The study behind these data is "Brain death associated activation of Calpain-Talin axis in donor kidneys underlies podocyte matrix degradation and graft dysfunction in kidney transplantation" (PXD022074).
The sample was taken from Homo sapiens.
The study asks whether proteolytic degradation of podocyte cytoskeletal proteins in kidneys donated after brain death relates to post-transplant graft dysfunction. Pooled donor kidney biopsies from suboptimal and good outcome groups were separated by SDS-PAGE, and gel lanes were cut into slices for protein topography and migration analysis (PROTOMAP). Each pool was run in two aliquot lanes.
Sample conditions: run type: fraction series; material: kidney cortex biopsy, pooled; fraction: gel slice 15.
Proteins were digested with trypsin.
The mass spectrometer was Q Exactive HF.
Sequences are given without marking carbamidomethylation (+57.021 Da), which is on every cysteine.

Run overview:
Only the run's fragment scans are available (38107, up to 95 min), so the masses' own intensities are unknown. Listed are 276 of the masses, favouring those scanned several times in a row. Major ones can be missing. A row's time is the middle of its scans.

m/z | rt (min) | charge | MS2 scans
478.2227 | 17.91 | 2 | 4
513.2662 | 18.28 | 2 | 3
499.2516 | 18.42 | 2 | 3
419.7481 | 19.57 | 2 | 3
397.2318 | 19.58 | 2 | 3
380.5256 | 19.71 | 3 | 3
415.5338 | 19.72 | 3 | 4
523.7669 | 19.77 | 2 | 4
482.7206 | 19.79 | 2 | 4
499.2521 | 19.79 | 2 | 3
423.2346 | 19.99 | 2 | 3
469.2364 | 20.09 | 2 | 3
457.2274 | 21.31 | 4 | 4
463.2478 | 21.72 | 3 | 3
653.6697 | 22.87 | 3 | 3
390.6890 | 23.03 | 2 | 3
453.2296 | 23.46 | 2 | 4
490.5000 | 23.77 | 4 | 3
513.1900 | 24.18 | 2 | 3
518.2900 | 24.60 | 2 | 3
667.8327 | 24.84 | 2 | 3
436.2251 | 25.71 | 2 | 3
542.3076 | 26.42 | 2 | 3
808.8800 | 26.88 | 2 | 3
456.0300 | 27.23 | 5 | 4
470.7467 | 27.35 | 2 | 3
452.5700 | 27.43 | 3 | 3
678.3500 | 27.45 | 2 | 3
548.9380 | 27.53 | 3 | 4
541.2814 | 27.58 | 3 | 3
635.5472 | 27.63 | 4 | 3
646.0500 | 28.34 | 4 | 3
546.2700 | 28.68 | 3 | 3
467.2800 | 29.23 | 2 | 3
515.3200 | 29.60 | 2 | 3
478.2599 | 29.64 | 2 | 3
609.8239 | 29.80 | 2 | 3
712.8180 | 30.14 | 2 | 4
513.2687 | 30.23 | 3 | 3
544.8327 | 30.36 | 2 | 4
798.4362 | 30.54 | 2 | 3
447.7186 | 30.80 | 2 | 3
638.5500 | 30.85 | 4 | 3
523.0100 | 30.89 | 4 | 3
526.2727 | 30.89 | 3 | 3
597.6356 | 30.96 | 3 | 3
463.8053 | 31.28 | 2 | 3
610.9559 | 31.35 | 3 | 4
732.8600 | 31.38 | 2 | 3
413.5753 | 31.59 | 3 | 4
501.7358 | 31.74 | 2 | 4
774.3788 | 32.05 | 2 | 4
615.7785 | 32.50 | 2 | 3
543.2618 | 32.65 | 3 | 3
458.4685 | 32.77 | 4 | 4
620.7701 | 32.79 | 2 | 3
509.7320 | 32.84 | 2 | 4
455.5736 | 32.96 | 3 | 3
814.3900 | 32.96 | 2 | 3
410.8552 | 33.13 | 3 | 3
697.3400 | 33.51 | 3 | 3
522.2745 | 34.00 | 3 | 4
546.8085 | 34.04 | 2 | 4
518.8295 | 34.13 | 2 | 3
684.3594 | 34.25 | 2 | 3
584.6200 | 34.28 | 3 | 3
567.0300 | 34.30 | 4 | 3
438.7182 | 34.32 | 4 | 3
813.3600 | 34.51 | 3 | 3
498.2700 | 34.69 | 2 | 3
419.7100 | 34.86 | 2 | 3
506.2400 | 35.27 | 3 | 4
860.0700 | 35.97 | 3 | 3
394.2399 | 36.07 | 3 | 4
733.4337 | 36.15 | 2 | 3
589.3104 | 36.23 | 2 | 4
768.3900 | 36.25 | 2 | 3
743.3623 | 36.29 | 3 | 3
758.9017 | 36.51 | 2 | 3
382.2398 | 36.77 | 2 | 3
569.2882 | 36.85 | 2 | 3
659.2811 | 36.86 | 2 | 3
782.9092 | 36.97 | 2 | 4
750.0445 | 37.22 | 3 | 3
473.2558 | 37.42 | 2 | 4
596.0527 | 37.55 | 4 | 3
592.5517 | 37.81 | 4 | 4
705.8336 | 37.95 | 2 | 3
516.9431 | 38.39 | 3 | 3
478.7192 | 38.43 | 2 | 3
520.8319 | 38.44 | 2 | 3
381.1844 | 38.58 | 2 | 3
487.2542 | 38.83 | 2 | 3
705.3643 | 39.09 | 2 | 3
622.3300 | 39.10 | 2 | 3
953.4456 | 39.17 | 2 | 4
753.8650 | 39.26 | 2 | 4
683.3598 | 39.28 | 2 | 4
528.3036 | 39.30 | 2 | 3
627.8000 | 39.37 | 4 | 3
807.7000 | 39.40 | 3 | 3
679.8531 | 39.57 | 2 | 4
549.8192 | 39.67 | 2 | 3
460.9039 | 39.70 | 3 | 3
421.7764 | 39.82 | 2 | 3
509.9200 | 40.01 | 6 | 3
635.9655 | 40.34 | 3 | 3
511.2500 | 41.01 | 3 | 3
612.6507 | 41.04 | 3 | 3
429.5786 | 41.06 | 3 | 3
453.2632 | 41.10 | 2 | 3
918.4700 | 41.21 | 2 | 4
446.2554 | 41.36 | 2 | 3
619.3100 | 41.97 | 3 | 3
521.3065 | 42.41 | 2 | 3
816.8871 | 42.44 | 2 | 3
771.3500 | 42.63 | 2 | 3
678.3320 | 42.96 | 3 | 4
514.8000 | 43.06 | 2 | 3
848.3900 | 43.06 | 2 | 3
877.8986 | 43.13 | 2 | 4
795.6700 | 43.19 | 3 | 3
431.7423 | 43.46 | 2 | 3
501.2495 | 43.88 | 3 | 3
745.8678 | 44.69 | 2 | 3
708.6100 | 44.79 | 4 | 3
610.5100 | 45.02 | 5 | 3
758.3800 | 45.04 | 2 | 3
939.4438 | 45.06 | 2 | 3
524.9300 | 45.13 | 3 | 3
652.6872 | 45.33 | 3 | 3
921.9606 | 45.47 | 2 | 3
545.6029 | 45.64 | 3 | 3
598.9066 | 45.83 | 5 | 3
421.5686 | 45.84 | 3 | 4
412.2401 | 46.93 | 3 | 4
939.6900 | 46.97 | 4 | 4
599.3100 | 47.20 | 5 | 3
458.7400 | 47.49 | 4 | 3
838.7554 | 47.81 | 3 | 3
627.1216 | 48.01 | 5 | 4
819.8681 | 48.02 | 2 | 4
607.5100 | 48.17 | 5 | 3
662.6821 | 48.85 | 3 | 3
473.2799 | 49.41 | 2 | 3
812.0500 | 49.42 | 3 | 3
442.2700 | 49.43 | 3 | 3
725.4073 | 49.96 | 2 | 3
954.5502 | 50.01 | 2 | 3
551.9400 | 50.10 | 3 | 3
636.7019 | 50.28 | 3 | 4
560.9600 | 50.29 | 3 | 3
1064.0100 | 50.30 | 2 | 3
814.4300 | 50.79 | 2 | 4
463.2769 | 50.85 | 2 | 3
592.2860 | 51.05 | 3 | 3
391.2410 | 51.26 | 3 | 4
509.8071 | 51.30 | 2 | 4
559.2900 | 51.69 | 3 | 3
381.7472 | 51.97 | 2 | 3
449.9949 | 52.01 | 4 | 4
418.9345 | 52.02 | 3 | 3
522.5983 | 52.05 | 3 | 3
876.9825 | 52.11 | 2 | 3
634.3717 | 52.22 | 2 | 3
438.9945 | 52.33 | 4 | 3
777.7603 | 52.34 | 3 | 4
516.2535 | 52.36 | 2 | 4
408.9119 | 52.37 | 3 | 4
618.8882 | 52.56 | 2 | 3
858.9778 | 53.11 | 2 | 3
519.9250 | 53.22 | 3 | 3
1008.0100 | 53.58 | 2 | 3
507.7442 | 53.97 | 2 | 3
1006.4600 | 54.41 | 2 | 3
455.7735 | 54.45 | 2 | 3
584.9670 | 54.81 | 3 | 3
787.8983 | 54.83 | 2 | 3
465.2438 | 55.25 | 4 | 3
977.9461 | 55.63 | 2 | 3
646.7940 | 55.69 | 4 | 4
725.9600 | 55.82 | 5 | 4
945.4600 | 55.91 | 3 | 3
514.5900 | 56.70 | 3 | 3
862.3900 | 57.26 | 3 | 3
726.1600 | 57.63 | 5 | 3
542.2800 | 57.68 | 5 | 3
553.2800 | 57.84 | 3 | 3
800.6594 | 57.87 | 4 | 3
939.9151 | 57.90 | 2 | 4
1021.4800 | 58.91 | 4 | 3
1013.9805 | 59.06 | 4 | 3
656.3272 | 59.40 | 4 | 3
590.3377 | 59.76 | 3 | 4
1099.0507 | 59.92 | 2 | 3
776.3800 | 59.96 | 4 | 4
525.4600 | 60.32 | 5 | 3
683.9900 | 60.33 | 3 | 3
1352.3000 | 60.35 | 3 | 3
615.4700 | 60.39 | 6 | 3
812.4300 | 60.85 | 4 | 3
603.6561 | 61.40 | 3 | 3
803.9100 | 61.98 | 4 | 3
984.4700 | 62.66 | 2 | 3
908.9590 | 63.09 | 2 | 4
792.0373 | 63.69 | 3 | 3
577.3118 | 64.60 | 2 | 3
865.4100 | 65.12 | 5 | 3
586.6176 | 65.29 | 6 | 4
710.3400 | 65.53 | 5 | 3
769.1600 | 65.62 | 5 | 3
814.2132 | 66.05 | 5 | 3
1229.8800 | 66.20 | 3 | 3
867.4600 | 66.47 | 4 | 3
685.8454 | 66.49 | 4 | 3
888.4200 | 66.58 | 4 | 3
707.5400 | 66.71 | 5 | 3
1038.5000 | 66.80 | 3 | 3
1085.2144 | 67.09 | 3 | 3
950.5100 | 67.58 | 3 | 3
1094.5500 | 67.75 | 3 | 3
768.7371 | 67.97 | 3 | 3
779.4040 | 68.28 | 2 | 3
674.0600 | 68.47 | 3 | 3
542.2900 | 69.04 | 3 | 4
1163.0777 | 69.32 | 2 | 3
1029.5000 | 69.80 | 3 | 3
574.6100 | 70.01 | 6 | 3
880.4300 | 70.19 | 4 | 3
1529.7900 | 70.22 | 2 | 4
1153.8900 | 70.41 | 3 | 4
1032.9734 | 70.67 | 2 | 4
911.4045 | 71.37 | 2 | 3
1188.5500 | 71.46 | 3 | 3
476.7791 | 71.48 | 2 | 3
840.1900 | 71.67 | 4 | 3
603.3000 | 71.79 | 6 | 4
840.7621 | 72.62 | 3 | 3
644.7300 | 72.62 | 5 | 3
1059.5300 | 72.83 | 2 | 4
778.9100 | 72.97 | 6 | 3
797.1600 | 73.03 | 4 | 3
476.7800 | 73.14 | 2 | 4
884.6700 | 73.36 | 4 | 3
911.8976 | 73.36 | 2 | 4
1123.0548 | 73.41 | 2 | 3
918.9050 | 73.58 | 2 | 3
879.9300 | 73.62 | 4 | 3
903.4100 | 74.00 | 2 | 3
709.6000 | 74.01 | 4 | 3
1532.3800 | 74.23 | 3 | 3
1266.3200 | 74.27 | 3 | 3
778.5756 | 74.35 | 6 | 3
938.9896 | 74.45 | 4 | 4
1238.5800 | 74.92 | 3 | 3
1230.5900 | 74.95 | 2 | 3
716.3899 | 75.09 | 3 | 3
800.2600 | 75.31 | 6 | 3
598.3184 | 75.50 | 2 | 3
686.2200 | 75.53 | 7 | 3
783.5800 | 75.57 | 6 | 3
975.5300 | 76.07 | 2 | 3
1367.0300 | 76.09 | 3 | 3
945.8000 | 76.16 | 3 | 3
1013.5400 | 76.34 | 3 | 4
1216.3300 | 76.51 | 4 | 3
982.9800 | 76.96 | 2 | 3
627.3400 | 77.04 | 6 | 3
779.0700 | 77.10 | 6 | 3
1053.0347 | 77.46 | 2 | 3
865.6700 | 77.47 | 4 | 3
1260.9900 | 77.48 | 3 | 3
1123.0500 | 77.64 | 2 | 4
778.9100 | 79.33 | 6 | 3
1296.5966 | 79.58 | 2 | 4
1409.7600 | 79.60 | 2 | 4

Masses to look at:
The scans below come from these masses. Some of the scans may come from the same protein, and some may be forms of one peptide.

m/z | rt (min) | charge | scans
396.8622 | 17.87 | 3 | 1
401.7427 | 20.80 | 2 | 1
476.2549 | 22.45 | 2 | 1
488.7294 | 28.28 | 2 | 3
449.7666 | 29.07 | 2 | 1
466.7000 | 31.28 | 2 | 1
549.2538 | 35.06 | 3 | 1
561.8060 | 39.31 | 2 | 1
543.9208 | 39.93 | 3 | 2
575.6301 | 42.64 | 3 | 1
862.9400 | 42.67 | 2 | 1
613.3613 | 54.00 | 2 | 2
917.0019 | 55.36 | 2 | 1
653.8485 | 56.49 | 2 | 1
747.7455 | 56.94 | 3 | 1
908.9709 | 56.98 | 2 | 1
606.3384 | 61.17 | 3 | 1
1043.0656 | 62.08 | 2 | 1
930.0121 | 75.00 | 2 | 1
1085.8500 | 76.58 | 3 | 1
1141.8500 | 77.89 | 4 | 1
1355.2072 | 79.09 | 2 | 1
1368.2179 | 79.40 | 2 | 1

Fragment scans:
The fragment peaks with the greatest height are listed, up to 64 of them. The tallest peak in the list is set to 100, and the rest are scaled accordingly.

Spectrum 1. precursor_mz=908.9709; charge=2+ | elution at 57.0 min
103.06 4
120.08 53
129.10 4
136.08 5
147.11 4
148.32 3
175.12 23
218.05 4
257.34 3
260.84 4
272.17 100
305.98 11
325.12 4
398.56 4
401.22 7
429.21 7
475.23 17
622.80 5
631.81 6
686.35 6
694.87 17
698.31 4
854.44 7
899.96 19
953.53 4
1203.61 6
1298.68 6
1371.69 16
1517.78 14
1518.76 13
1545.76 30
Ion assignments:
120.08,Imm-F
136.08,Imm-Y
175.12,y1
272.17,y2
401.22,y3
429.21,b4
686.35,y12-NH3++
694.87,y12++
854.44,y7-NH3
899.96,precursor-H2O++
953.53,y8-NH3
1203.61,y10-NH3
1371.69,y12-NH3
1517.78,y13-H2O
1518.76,y13-NH3
1545.76,b14
Sequences that fit:
- Q[-17.0265]GIFPASYVQVSREPR: 0.55
- QGIFPASYVQ[-17.0265]VSREPR: 0.10
These differ only in where the modification sits.
Protein: Vinexin (SORBS3, O60504), if the peptide is right

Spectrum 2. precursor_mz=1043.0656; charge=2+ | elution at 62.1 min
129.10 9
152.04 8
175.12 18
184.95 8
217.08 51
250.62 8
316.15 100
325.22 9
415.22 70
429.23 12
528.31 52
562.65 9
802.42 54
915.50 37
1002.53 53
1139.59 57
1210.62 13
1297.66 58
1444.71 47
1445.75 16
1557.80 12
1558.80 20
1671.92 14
Ion assignments:
175.12,y1
217.08,b2
316.15,b3
415.22,b4
528.31,b5
802.42,y7
915.50,y8
1002.53,y9
1139.59,y10
1210.62,y11
1297.66,y12
1444.71,y13
1557.80,y14
1558.80,y14 isotope
Sequences that fit:
- SEVVILFSAHSLPMSVVNR: 0.99
Protein: Ferrochelatase, mitochondrial (FECH, P22830)

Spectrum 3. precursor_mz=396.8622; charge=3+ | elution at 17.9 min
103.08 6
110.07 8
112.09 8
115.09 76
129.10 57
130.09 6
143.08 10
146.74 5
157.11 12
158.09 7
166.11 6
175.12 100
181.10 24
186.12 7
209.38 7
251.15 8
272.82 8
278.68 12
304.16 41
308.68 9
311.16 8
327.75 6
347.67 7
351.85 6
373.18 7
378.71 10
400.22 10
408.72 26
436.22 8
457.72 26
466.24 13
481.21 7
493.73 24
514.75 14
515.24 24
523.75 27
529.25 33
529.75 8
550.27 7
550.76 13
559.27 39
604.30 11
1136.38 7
Ion assignments:
112.09,Imm-R-NH3
115.09,a2
143.08,b2
157.11,y1-H2O
158.09,y1-NH3
166.11,y2++
175.12,y1
308.68,y4++
373.18,y9+++
400.22,y6-NH3++
408.72,y6++
457.72,y7-NH3++
466.24,y7++
514.75,y8-H2O++
515.24,y8-NH3++
523.75,y8++
550.27,y9-H2O++
550.76,y9-NH3++
559.27,y9++
Sequences that fit:
- AADDAERERR: 0.99
Protein: Casein kinase I isoform delta (CSNK1D, P48730)

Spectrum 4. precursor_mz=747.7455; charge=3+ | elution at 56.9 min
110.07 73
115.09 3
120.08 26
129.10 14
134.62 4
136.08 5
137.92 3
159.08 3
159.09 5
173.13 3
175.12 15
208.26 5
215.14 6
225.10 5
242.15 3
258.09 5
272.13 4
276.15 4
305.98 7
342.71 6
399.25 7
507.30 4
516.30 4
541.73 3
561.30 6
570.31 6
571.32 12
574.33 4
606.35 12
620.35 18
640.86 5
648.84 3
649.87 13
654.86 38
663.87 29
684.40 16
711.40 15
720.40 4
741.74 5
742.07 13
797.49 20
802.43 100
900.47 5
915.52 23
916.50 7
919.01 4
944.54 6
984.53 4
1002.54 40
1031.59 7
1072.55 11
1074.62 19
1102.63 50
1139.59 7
Against scan 2, this peptide measures about 156.10 Da heavier. The peaks in common include that scan's y1, y7, y8, y9 and y10. Shifted by that mass: scan 2's b4 to 571.32 (b5 here), b5 to 684.40 (b6 here).
Ion assignments:
110.07,Imm-H
120.08,Imm-F
159.08,int SA
175.12,y1
225.10,int HS
272.13,y2-NH3
342.71,b6++
399.25,b7++
516.30,b9++
561.30,y10-H2O++
570.31,y10++
571.32,b5
574.33,y5
620.35,b11++
654.86,b12-H2O++
663.87,b12++
684.40,b6
711.40,b13-H2O++
720.40,b13++
741.74,precursor-H2O+++
742.07,precursor-NH3+++
797.49,b7
802.43,y7
915.52,y8
944.54,b8
984.53,y9-H2O
1002.54,y9
1031.59,b9
1102.63,b10
1139.59,y10
Sequences that fit:
- RSEVVILFSAHSLPMSVVNR: 0.99
Protein: Ferrochelatase, mitochondrial (FECH, P22830)

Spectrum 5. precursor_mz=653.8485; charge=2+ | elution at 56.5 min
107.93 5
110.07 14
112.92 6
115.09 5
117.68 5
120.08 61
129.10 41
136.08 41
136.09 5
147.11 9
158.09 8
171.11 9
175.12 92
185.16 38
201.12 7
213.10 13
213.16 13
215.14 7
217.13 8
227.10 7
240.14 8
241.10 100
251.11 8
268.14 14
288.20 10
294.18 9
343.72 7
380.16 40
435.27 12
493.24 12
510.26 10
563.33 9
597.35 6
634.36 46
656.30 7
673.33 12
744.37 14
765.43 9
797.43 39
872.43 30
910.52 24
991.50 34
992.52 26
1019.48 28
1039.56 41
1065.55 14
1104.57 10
Ion assignments:
120.08,Imm-F
136.08,Imm-Y
158.09,y1-NH3
175.12,y1
240.14,a2
251.11,b2-NH3
268.14,b2
288.20,y2
380.16,b3-NH3
435.27,y3
493.24,b4-NH3
510.26,b4
563.33,y4
634.36,y5
656.30,b5-NH3
673.33,b5
744.37,b6
797.43,y6
872.43,b7
910.52,y7
991.50,a8
1019.48,b8
1039.56,y8
Sequences that fit:
- [-17.0265]-QRELYAQFLR: 0.99
Protein: TBC1 domain family member 13 (TBC1D13, Q9NVG8)

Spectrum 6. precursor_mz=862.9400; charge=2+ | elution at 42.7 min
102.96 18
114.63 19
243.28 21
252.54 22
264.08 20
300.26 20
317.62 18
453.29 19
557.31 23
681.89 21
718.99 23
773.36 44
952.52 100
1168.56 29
Ion assignments:
557.31,y5
773.36,b6
952.52,y9
1168.56,b10
Sequences that fit:
- LRLCDDGPQLPTSPR: 0.60
Protein: Vinexin (SORBS3, O60504), if the peptide is right

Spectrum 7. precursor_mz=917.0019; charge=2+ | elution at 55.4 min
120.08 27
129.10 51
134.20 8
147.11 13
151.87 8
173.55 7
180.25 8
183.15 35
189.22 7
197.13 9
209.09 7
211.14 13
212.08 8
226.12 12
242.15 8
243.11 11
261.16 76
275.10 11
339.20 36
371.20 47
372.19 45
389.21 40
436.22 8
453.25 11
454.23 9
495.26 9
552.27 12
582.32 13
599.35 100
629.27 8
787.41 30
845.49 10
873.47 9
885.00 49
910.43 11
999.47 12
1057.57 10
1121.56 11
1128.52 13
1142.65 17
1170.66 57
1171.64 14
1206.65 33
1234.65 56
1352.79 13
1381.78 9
Ion assignments:
120.08,Imm-F
129.10,y1-H2O
147.11,y1
261.16,b2
339.20,int PIQ
371.20,y3-H2O
372.19,y3-NH3
389.21,y3
552.27,b9-H2O++
582.32,y5-NH3
599.35,y5
873.47,b7
885.00,precursor-CH4SO++
1057.57,b9-CH4SO
1121.56,b9
1206.65,a10
1234.65,b10
Sequences that fit:
- LFLDRDLM[+15.9949]TLPIQNK: 0.90
Protein: Ferrochelatase, mitochondrial (FECH, P22830)

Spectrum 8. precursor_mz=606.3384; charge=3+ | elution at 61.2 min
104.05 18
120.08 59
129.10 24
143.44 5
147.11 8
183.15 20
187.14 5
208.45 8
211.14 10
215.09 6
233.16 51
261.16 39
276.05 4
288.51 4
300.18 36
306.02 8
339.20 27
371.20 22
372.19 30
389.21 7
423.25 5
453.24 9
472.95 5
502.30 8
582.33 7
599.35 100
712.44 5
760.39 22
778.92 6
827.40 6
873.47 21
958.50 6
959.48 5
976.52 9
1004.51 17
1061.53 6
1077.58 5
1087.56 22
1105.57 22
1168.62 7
Against scan 7, this peptide measures about 16.00 Da lighter. The peaks in common include that scan's b2, b7, y1, y3 and y5. Shifted by that mass: scan 7's b9 to 1105.57.
Ion assignments:
104.05,Imm-M
120.08,Imm-F
129.10,y1-H2O
147.11,y1
183.15,int LP-CO
211.14,int LP
233.16,a2
261.16,b2
300.18,y5++
339.20,int PIQ
371.20,y3-H2O
372.19,y3-NH3
389.21,y3
453.24,int PIQN
502.30,y4
582.33,y5-NH3
599.35,y5
712.44,y6
760.39,b6
778.92,b13++
873.47,b7
976.52,a8
1004.51,b8
1077.58,a9
1087.56,b9-H2O
1105.57,b9
Sequences that fit:
- LFLDRDLMTLPIQNK: 0.99
Protein: Ferrochelatase, mitochondrial (FECH, P22830)

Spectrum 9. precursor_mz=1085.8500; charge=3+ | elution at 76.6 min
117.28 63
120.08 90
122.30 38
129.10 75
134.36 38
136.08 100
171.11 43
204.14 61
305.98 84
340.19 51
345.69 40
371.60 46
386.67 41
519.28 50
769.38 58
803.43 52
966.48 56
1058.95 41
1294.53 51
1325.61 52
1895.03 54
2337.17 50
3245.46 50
Ion assignments:
120.08,Imm-F
129.10,y1-H2O
136.08,Imm-Y
171.11,int LG
204.14,y2
340.19,int PLE
519.28,y5
769.38,b13++
803.43,y8
966.48,y9
1325.61,y12
Sequences that fit:
- EAGVLMYRDYPLELFMAQCYGNISDLGK via the M+2 peak: 0.60
Protein: 2-oxoisovalerate dehydrogenase subunit alpha, mitochondrial (BCKDHA, P12694), if the peptide is right

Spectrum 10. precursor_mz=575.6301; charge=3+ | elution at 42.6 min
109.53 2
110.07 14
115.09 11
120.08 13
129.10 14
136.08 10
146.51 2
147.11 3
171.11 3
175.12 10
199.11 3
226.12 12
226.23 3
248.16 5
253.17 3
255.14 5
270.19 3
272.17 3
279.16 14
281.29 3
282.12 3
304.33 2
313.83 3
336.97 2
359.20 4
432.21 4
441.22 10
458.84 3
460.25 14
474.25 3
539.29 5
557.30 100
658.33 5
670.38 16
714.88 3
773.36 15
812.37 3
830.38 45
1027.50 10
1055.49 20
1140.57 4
Ion assignments:
171.11,int PT-CO
175.12,y1
199.11,int PT
226.12,int PQ
253.17,b2-NH3
255.14,y2-NH3
270.19,b2
272.17,y2
279.16,y5++
359.20,y3
460.25,y4
539.29,y5-H2O
557.30,y5
658.33,b5
670.38,y6
773.36,b6
812.37,b7-H2O
830.38,b7
1027.50,a9
1055.49,b9
Sequences that fit:
- LRLCDDGPQLPTSPR: 0.99
Protein: Vinexin (SORBS3, O60504)

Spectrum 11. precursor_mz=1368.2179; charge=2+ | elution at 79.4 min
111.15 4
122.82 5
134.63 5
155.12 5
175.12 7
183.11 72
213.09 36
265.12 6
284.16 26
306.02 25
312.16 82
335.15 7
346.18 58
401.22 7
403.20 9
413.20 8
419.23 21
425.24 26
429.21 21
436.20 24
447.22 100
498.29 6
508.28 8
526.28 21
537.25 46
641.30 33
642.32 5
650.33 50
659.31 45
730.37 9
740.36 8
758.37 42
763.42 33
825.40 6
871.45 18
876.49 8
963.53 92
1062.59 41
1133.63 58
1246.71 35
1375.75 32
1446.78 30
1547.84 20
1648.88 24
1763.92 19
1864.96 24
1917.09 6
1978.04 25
Ion assignments:
155.12,a2
175.12,y1
183.11,b2
213.09,int PD
265.12,int YT
312.16,int PDV
335.15,y2
346.18,b3
413.20,int TPDV
419.23,a4
425.24,int PDVL
429.21,b4-H2O
436.20,y3
447.22,b4
526.28,int PDVLT
537.25,y4
641.30,b6-H2O
650.33,y5
659.31,b6
730.37,a7
740.36,b7-H2O
758.37,b7
763.42,y6
871.45,b8
876.49,y7
963.53,y8
1062.59,y9
1133.63,y10
1246.71,y11
1375.75,y12
1446.78,y13
1547.84,y14
1648.88,y15
1763.92,y16
1864.96,y17
1978.04,y18
Sequences that fit:
- [+26.0157]-VGYTPDVLTDTTAELAVSLLLTTCR: 0.90
Protein: Glyoxylate reductase/hydroxypyruvate reductase (GRHPR, Q9UBQ7)

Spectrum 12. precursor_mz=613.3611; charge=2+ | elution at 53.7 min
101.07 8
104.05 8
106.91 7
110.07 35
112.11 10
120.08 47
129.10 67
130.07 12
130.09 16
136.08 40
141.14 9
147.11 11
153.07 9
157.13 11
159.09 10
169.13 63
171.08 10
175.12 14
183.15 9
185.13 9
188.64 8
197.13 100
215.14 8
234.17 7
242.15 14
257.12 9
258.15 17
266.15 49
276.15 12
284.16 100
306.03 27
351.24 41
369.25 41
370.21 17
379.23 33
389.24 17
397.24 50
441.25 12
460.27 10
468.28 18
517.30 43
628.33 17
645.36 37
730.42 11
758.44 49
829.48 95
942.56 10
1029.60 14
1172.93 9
Ion assignments:
159.09,Imm-W
175.12,y1
185.13,a2
266.15,b3-H2O
284.16,b3
369.25,a4
379.23,b4-H2O
397.24,b4
468.28,b5
517.30,b10-H2O++
758.44,y6
829.48,y7
942.56,y8
Sequences that fit:
- [+42.0106]-AVAIAAARVWR: 0.99
Protein: 2-oxoisovalerate dehydrogenase subunit alpha, mitochondrial (BCKDHA, P12694)

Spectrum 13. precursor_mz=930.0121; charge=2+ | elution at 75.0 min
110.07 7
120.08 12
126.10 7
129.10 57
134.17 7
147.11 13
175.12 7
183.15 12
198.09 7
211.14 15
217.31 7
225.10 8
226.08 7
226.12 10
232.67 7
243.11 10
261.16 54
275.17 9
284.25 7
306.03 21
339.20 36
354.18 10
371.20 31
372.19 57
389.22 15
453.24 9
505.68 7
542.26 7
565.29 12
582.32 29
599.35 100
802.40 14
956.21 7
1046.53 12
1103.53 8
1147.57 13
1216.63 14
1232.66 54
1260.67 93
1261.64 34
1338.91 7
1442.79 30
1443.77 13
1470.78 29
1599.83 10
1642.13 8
Relative to scan 8, the neutral mass is about 42.02 Da heavier. Recurring here: that scan's y1, y3 and y5. Shifted by that mass: that scan's b6 to 802.40, b8 to 1046.53, b9 to 1147.57.
Ion assignments:
120.08,Imm-F
129.10,y1-H2O
147.11,y1
183.15,int LP-CO
211.14,int LP
243.11,int QN
261.16,y2
275.17,a2
339.20,int PIQ
371.20,y3-H2O
372.19,y3-NH3
389.22,y3
453.24,int PIQN
565.29,b9-H2O++
582.32,y5-NH3
599.35,y5
802.40,b6
1046.53,b8
1147.57,b9
1260.67,b10
1443.77,y12
1470.78,b12
Sequences that fit:
- [+42.0106]-LFLDRDLMTLPIQNK: 0.85
Protein: Ferrochelatase, mitochondrial (FECH, P22830)

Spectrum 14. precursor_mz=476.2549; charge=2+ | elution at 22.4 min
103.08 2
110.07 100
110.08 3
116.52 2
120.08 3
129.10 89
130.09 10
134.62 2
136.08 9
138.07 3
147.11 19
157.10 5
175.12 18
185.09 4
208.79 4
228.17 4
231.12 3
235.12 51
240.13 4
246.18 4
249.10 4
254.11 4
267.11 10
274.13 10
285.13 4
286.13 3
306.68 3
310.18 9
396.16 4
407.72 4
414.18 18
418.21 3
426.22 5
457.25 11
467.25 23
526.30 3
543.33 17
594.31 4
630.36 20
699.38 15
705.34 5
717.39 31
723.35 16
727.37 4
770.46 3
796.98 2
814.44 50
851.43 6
Ion assignments:
110.07,Imm-H
157.10,int PS-CO
175.12,y1
185.09,int PS
235.12,b2
306.68,y6-H2O++
407.72,y8++
467.25,precursor-H2O++
543.33,y5
630.36,y6
699.38,y7-H2O
717.39,y7
814.44,y8
Sequences that fit:
- HPSSPSALR: 0.99
Protein: Vinexin (SORBS3, O60504)

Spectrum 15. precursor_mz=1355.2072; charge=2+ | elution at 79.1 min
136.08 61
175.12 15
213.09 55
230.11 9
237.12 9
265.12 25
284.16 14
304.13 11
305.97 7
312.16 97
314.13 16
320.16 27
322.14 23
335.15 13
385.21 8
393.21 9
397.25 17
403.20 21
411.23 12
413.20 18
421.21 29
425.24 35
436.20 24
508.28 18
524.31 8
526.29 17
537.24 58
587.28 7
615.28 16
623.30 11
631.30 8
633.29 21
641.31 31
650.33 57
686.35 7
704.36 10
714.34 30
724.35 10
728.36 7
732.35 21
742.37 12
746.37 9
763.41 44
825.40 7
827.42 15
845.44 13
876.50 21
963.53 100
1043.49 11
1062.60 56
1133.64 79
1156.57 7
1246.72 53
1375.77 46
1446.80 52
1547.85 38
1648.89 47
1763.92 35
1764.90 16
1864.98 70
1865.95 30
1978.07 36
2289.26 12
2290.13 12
Relative to scan 11, the neutral mass is about 26.02 Da lighter. Recurring here: that scan's y11, y12, y13, y14, y15, y16, y17 and y18. Moved by the same mass: scan 11's b3 to 320.16, b4 to 421.21, b6 to 633.29, b7 to 732.35, b8 to 845.44.
Ion assignments:
136.08,Imm-Y
175.12,y1
213.09,int PD
237.12,int YT-CO
265.12,int YT
304.13,int GYT-H2O
312.16,int PDV
314.13,int TPD
320.16,b3
322.14,int GYT
335.15,y2
385.21,int AELA
393.21,a4
403.20,b4-H2O
413.20,int TPDV
421.21,b4
425.24,int PDVL
436.20,y3
526.29,int PDVLT
537.24,y4
615.28,b6-H2O
633.29,b6
641.31,int PDVLTD
650.33,y5
714.34,b7-H2O
732.35,b7
763.41,y6
827.42,b8-H2O
845.44,b8
876.50,y7
963.53,y8
1062.60,y9
1133.64,y10
1246.72,y11
1375.77,y12
1446.80,y13
1547.85,y14
1648.89,y15
1763.92,y16
1864.98,y17
1978.07,y18
Sequences that fit:
- VGYTPDVLTDTTAELAVSLLLTTCR: 0.99
Protein: Glyoxylate reductase/hydroxypyruvate reductase (GRHPR, Q9UBQ7)

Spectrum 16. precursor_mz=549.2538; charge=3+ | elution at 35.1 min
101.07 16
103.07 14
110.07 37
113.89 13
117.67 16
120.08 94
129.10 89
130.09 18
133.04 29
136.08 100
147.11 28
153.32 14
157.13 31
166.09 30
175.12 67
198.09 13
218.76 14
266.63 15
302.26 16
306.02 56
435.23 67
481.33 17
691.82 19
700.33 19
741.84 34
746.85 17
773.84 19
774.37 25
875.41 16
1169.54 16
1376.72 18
Ion assignments:
133.04,Imm-C(cam)
136.08,Imm-Y
175.12,y1
266.63,b4++
435.23,y3
691.82,y10-NH3++
700.33,y10++
741.84,y11-CH4SO++
773.84,y11++
774.37,b6
Sequences that fit:
- VM[+15.9949]ERLEYCNPYR: 0.99
Protein: Ferrochelatase, mitochondrial (FECH, P22830)

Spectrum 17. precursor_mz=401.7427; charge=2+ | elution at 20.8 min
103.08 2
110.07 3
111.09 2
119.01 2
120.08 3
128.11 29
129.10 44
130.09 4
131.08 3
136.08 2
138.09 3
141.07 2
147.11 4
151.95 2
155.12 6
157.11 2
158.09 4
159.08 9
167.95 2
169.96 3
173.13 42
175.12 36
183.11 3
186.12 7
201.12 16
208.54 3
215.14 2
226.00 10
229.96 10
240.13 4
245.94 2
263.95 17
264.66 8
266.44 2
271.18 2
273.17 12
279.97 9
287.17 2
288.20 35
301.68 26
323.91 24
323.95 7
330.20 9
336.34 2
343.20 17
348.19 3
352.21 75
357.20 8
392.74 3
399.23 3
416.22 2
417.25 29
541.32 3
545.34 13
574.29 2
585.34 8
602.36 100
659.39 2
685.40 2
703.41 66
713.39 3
Ion assignments:
131.08,int TG-CO
141.07,int TG-H2O
157.11,y1-H2O
158.09,y1-NH3
159.08,int TG
173.13,a2
175.12,y1
183.11,b2-H2O
186.12,int GK
201.12,b2
240.13,b3-H2O
264.66,y4-NH3++
271.18,y2-NH3
273.17,y4++
287.17,int TGK
288.20,y2
301.68,y5++
343.20,y6-H2O++
352.21,y6++
392.74,precursor-H2O++
399.23,y3-H2O
416.22,int TGKE
417.25,y3
545.34,y4
585.34,y5-NH3
602.36,y5
685.40,y6-H2O
703.41,y6
Sequences that fit:
- VTGKELR: 0.99
Protein: Haloacid dehalogenase-like hydrolase domain-containing 5 (HDHD5, Q9BXW7)

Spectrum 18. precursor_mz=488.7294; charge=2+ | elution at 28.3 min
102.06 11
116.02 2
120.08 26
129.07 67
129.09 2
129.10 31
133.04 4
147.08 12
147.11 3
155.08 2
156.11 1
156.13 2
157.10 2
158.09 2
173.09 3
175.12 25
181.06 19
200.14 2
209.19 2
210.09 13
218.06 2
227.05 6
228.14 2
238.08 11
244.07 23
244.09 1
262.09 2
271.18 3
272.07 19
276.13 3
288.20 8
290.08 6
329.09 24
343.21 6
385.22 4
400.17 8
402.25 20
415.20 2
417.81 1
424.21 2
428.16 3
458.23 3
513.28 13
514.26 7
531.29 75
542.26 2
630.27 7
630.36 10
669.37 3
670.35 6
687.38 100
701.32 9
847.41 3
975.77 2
Ion assignments:
102.06,a1
129.10,int GV-CO
133.04,Imm-C(cam)
157.10,int GV
158.09,y1-NH3
175.12,y1
200.14,int NI-CO
218.06,int CG
228.14,int NI
244.09,int EN
262.09,a2
271.18,y2-NH3
272.07,b2-H2O
288.20,y2
290.08,b2
329.09,b3-H2O
385.22,y3-NH3
402.25,y3
415.20,y7-H2O++
424.21,y7++
428.16,b4-H2O
513.28,y4-H2O
514.26,y4-NH3
531.29,y4
630.36,y5
669.37,y6-H2O
670.35,y6-NH3
687.38,y6
847.41,y7
Sequences that fit:
- ECGVENIR: 0.99
Protein: Ferrochelatase, mitochondrial (FECH, P22830)

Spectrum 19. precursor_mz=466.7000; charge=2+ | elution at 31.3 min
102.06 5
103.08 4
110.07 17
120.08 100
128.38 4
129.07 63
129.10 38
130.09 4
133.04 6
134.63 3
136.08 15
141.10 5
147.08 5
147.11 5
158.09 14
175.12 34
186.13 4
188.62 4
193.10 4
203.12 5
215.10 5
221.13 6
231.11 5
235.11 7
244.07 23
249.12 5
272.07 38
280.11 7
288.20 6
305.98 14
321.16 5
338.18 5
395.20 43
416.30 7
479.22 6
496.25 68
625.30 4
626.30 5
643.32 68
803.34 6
Ion assignments:
102.06,a1
120.08,Imm-F
133.04,Imm-C(cam)
136.08,Imm-Y
158.09,y1-NH3
175.12,y1
221.13,int FT-CO
231.11,int FT-H2O
249.12,int FT
272.07,b2-H2O
321.16,y2-NH3
338.18,y2
395.20,y3
479.22,y4-NH3
496.25,y4
625.30,y5-H2O
643.32,y5
803.34,y6
Sequences that fit:
- ECFTGYR: 0.99
Protein: Trimethyllysine dioxygenase, mitochondrial (TMLHE, Q9NVH6)

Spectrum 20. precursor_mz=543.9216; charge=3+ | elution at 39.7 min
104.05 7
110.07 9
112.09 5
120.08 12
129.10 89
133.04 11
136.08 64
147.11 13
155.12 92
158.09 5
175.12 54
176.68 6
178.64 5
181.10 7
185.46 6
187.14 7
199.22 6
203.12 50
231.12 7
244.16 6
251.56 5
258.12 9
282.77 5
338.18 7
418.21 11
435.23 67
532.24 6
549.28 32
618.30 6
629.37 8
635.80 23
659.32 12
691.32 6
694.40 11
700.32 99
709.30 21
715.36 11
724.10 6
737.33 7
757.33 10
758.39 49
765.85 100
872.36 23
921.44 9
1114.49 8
Compared with scan 16, the neutral mass is about 16.00 Da lighter. The peaks in common include scan 16's y1, y3 and y10++. Moved by the same mass, divided by the ion's charge: scan 16's b6 to 758.39, y11++ to 765.85.
Ion assignments:
104.05,Imm-M
112.09,Imm-R-NH3
133.04,Imm-C(cam)
136.08,Imm-Y
158.09,y1-NH3
175.12,y1
203.12,a2
231.12,b2
338.18,y2
418.21,y3-NH3
435.23,y3
532.24,y4-NH3
549.28,y4
635.80,y9++
691.32,y10-H2O++
700.32,y10++
709.30,y5
757.33,y11-NH3++
758.39,b6
765.85,y11++
872.36,y6
921.44,b7
1114.49,y8
Sequences that fit:
- VMERLEYCNPYR: 0.99
Protein: Ferrochelatase, mitochondrial (FECH, P22830)

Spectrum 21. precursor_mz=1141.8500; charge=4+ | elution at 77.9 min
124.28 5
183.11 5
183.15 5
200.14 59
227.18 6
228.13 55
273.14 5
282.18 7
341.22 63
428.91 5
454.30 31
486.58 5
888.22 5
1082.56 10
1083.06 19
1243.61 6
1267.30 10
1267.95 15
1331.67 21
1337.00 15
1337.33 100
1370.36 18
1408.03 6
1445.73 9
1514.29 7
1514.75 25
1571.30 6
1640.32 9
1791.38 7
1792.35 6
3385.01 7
Ion assignments:
200.14,a2
227.18,int IL
228.13,b2
282.18,int PIA
341.22,b3
454.30,b4
1083.06,y18++
1243.61,y31+++
1267.30,y32+++
1337.33,y34+++
1370.36,y35+++
1514.75,y25++
1571.30,y26++
1791.38,y30++
Sequences that fit:
- NILLVPIAFTSDHIETLYELDIEYSQVLAKECGVEN[+0.9840]IRR via the M+2 peak: 0.60
- NILLVPIAFTSDHIETLYELDIEYSQ[+0.9840]VLAKECGVENIRR via the M+2 peak: 0.25
Protein: Ferrochelatase, mitochondrial (FECH, P22830)

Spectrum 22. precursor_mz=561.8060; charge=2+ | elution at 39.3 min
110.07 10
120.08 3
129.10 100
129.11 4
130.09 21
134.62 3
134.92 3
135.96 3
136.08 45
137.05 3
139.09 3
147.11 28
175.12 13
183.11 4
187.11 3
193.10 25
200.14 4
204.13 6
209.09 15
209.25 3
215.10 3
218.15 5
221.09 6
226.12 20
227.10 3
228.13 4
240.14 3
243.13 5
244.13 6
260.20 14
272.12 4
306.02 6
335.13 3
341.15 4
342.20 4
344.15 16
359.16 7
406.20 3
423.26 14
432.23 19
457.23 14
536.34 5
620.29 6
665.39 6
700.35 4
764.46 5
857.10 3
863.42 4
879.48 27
Ion assignments:
129.10,y1-H2O
130.09,y1-NH3
136.08,Imm-Y
147.11,y1
187.11,int DV-CO
215.10,int DV
226.12,b2-H2O
227.10,b2-NH3
243.13,int EL
244.13,b2
260.20,y2
341.15,b3-H2O
342.20,int VEL
344.15,int DVE
359.16,b3
406.20,int ELY
423.26,y3
457.23,int DVEL
536.34,y4
665.39,y5
700.35,b6
764.46,y6
863.42,b7
879.48,y7
Sequences that fit:
- DKDVELYLK: 0.99
Protein: TBC1 domain family member 13 (TBC1D13, Q9NVG8)

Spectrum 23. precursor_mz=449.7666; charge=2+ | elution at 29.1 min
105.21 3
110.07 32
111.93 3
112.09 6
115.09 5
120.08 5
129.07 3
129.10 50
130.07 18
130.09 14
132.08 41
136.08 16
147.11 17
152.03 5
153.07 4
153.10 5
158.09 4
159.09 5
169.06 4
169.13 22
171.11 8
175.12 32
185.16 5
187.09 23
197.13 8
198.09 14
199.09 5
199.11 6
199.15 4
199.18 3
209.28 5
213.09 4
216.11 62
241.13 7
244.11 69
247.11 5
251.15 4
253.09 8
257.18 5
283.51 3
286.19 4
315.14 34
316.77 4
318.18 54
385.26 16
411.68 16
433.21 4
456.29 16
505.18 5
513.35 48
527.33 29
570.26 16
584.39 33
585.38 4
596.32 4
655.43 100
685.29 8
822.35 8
Ion assignments:
112.09,Imm-R-NH3
129.10,y1-H2O
130.09,y1-NH3
147.11,y1
159.09,Imm-W
216.11,a2
244.11,b2
257.18,y4++
286.19,y2-NH3
315.14,b3
513.35,y4
584.39,y5
596.32,b6
655.43,y6
Sequences that fit:
- GWAAPIRK: 0.99
Protein: Haloacid dehalogenase-like hydrolase domain-containing 5 (HDHD5, Q9BXW7)

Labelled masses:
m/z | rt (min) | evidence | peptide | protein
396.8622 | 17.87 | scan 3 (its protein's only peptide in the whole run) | AADDAERERR | CSNK1D (rests on one peptide)
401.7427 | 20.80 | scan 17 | VTGKELR | HDHD5
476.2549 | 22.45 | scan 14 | HPSSPSALR | SORBS3
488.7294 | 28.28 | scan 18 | ECGVENIR | FECH
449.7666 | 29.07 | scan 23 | GWAAPIRK | HDHD5
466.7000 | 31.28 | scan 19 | ECFTGYR | TMLHE
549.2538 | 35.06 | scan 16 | VM[+15.9949]ERLEYCNPYR | FECH
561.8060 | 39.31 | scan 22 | DKDVELYLK | TBC1D13
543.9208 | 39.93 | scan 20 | VMERLEYCNPYR | FECH
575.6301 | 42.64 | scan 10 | LRLCDDGPQLPTSPR | SORBS3
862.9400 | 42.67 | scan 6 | LRLCDDGPQLPTSPR (uncertain) | SORBS3, if the peptide is right
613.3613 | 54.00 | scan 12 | [+42.0106]-AVAIAAARVWR | BCKDHA
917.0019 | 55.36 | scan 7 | LFLDRDLM[+15.9949]TLPIQNK | FECH
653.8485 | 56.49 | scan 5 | [-17.0265]-QRELYAQFLR | TBC1D13
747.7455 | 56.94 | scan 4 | RSEVVILFSAHSLPMSVVNR | FECH
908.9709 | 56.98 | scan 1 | Q[-17.0265]GIFPASYVQVSREPR (uncertain) | SORBS3, if the peptide is right
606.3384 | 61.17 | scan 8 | LFLDRDLMTLPIQNK | FECH
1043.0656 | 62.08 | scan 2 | SEVVILFSAHSLPMSVVNR | FECH
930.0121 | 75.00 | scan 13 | [+42.0106]-LFLDRDLMTLPIQNK | FECH
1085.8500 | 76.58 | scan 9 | EAGVLMYRDYPLELFMAQCYGNISDLGK via the M+2 peak (uncertain) | BCKDHA, if the peptide is right
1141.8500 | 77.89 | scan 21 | NILLVPIAFTSDHIETLYELDIEYSQVLAKECGVEN[+0.9840]IRR via the M+2 peak (uncertain) | FECH
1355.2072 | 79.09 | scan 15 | VGYTPDVLTDTTAELAVSLLLTTCR | GRHPR
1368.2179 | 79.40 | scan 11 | [+26.0157]-VGYTPDVLTDTTAELAVSLLLTTCR | GRHPR

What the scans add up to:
- Scans 2, 4, 7, 8, 13, 16, 18, 20 and 21: 6 peptides of Ferrochelatase, mitochondrial (FECH, P22830). These scans cover residues 92-106, 253-272, 287-298 and 329-367 of its 423 residues.
- Scans 5 and 22: 2 peptides of TBC1 domain family member 13 (TBC1D13, Q9NVG8). These scans cover residues 66-75 and 297-305 of its 400 residues.
- Scans 10 and 14: 2 peptides of Vinexin (SORBS3, O60504). These scans cover residues 518-532 and 542-550 of its 671 residues. Scans 1 and 6 may belong here too.
- Scans 17 and 23: 2 peptides of Haloacid dehalogenase-like hydrolase domain-containing 5 (HDHD5, Q9BXW7). These scans cover residues 266-272 and 300-307 of its 423 residues.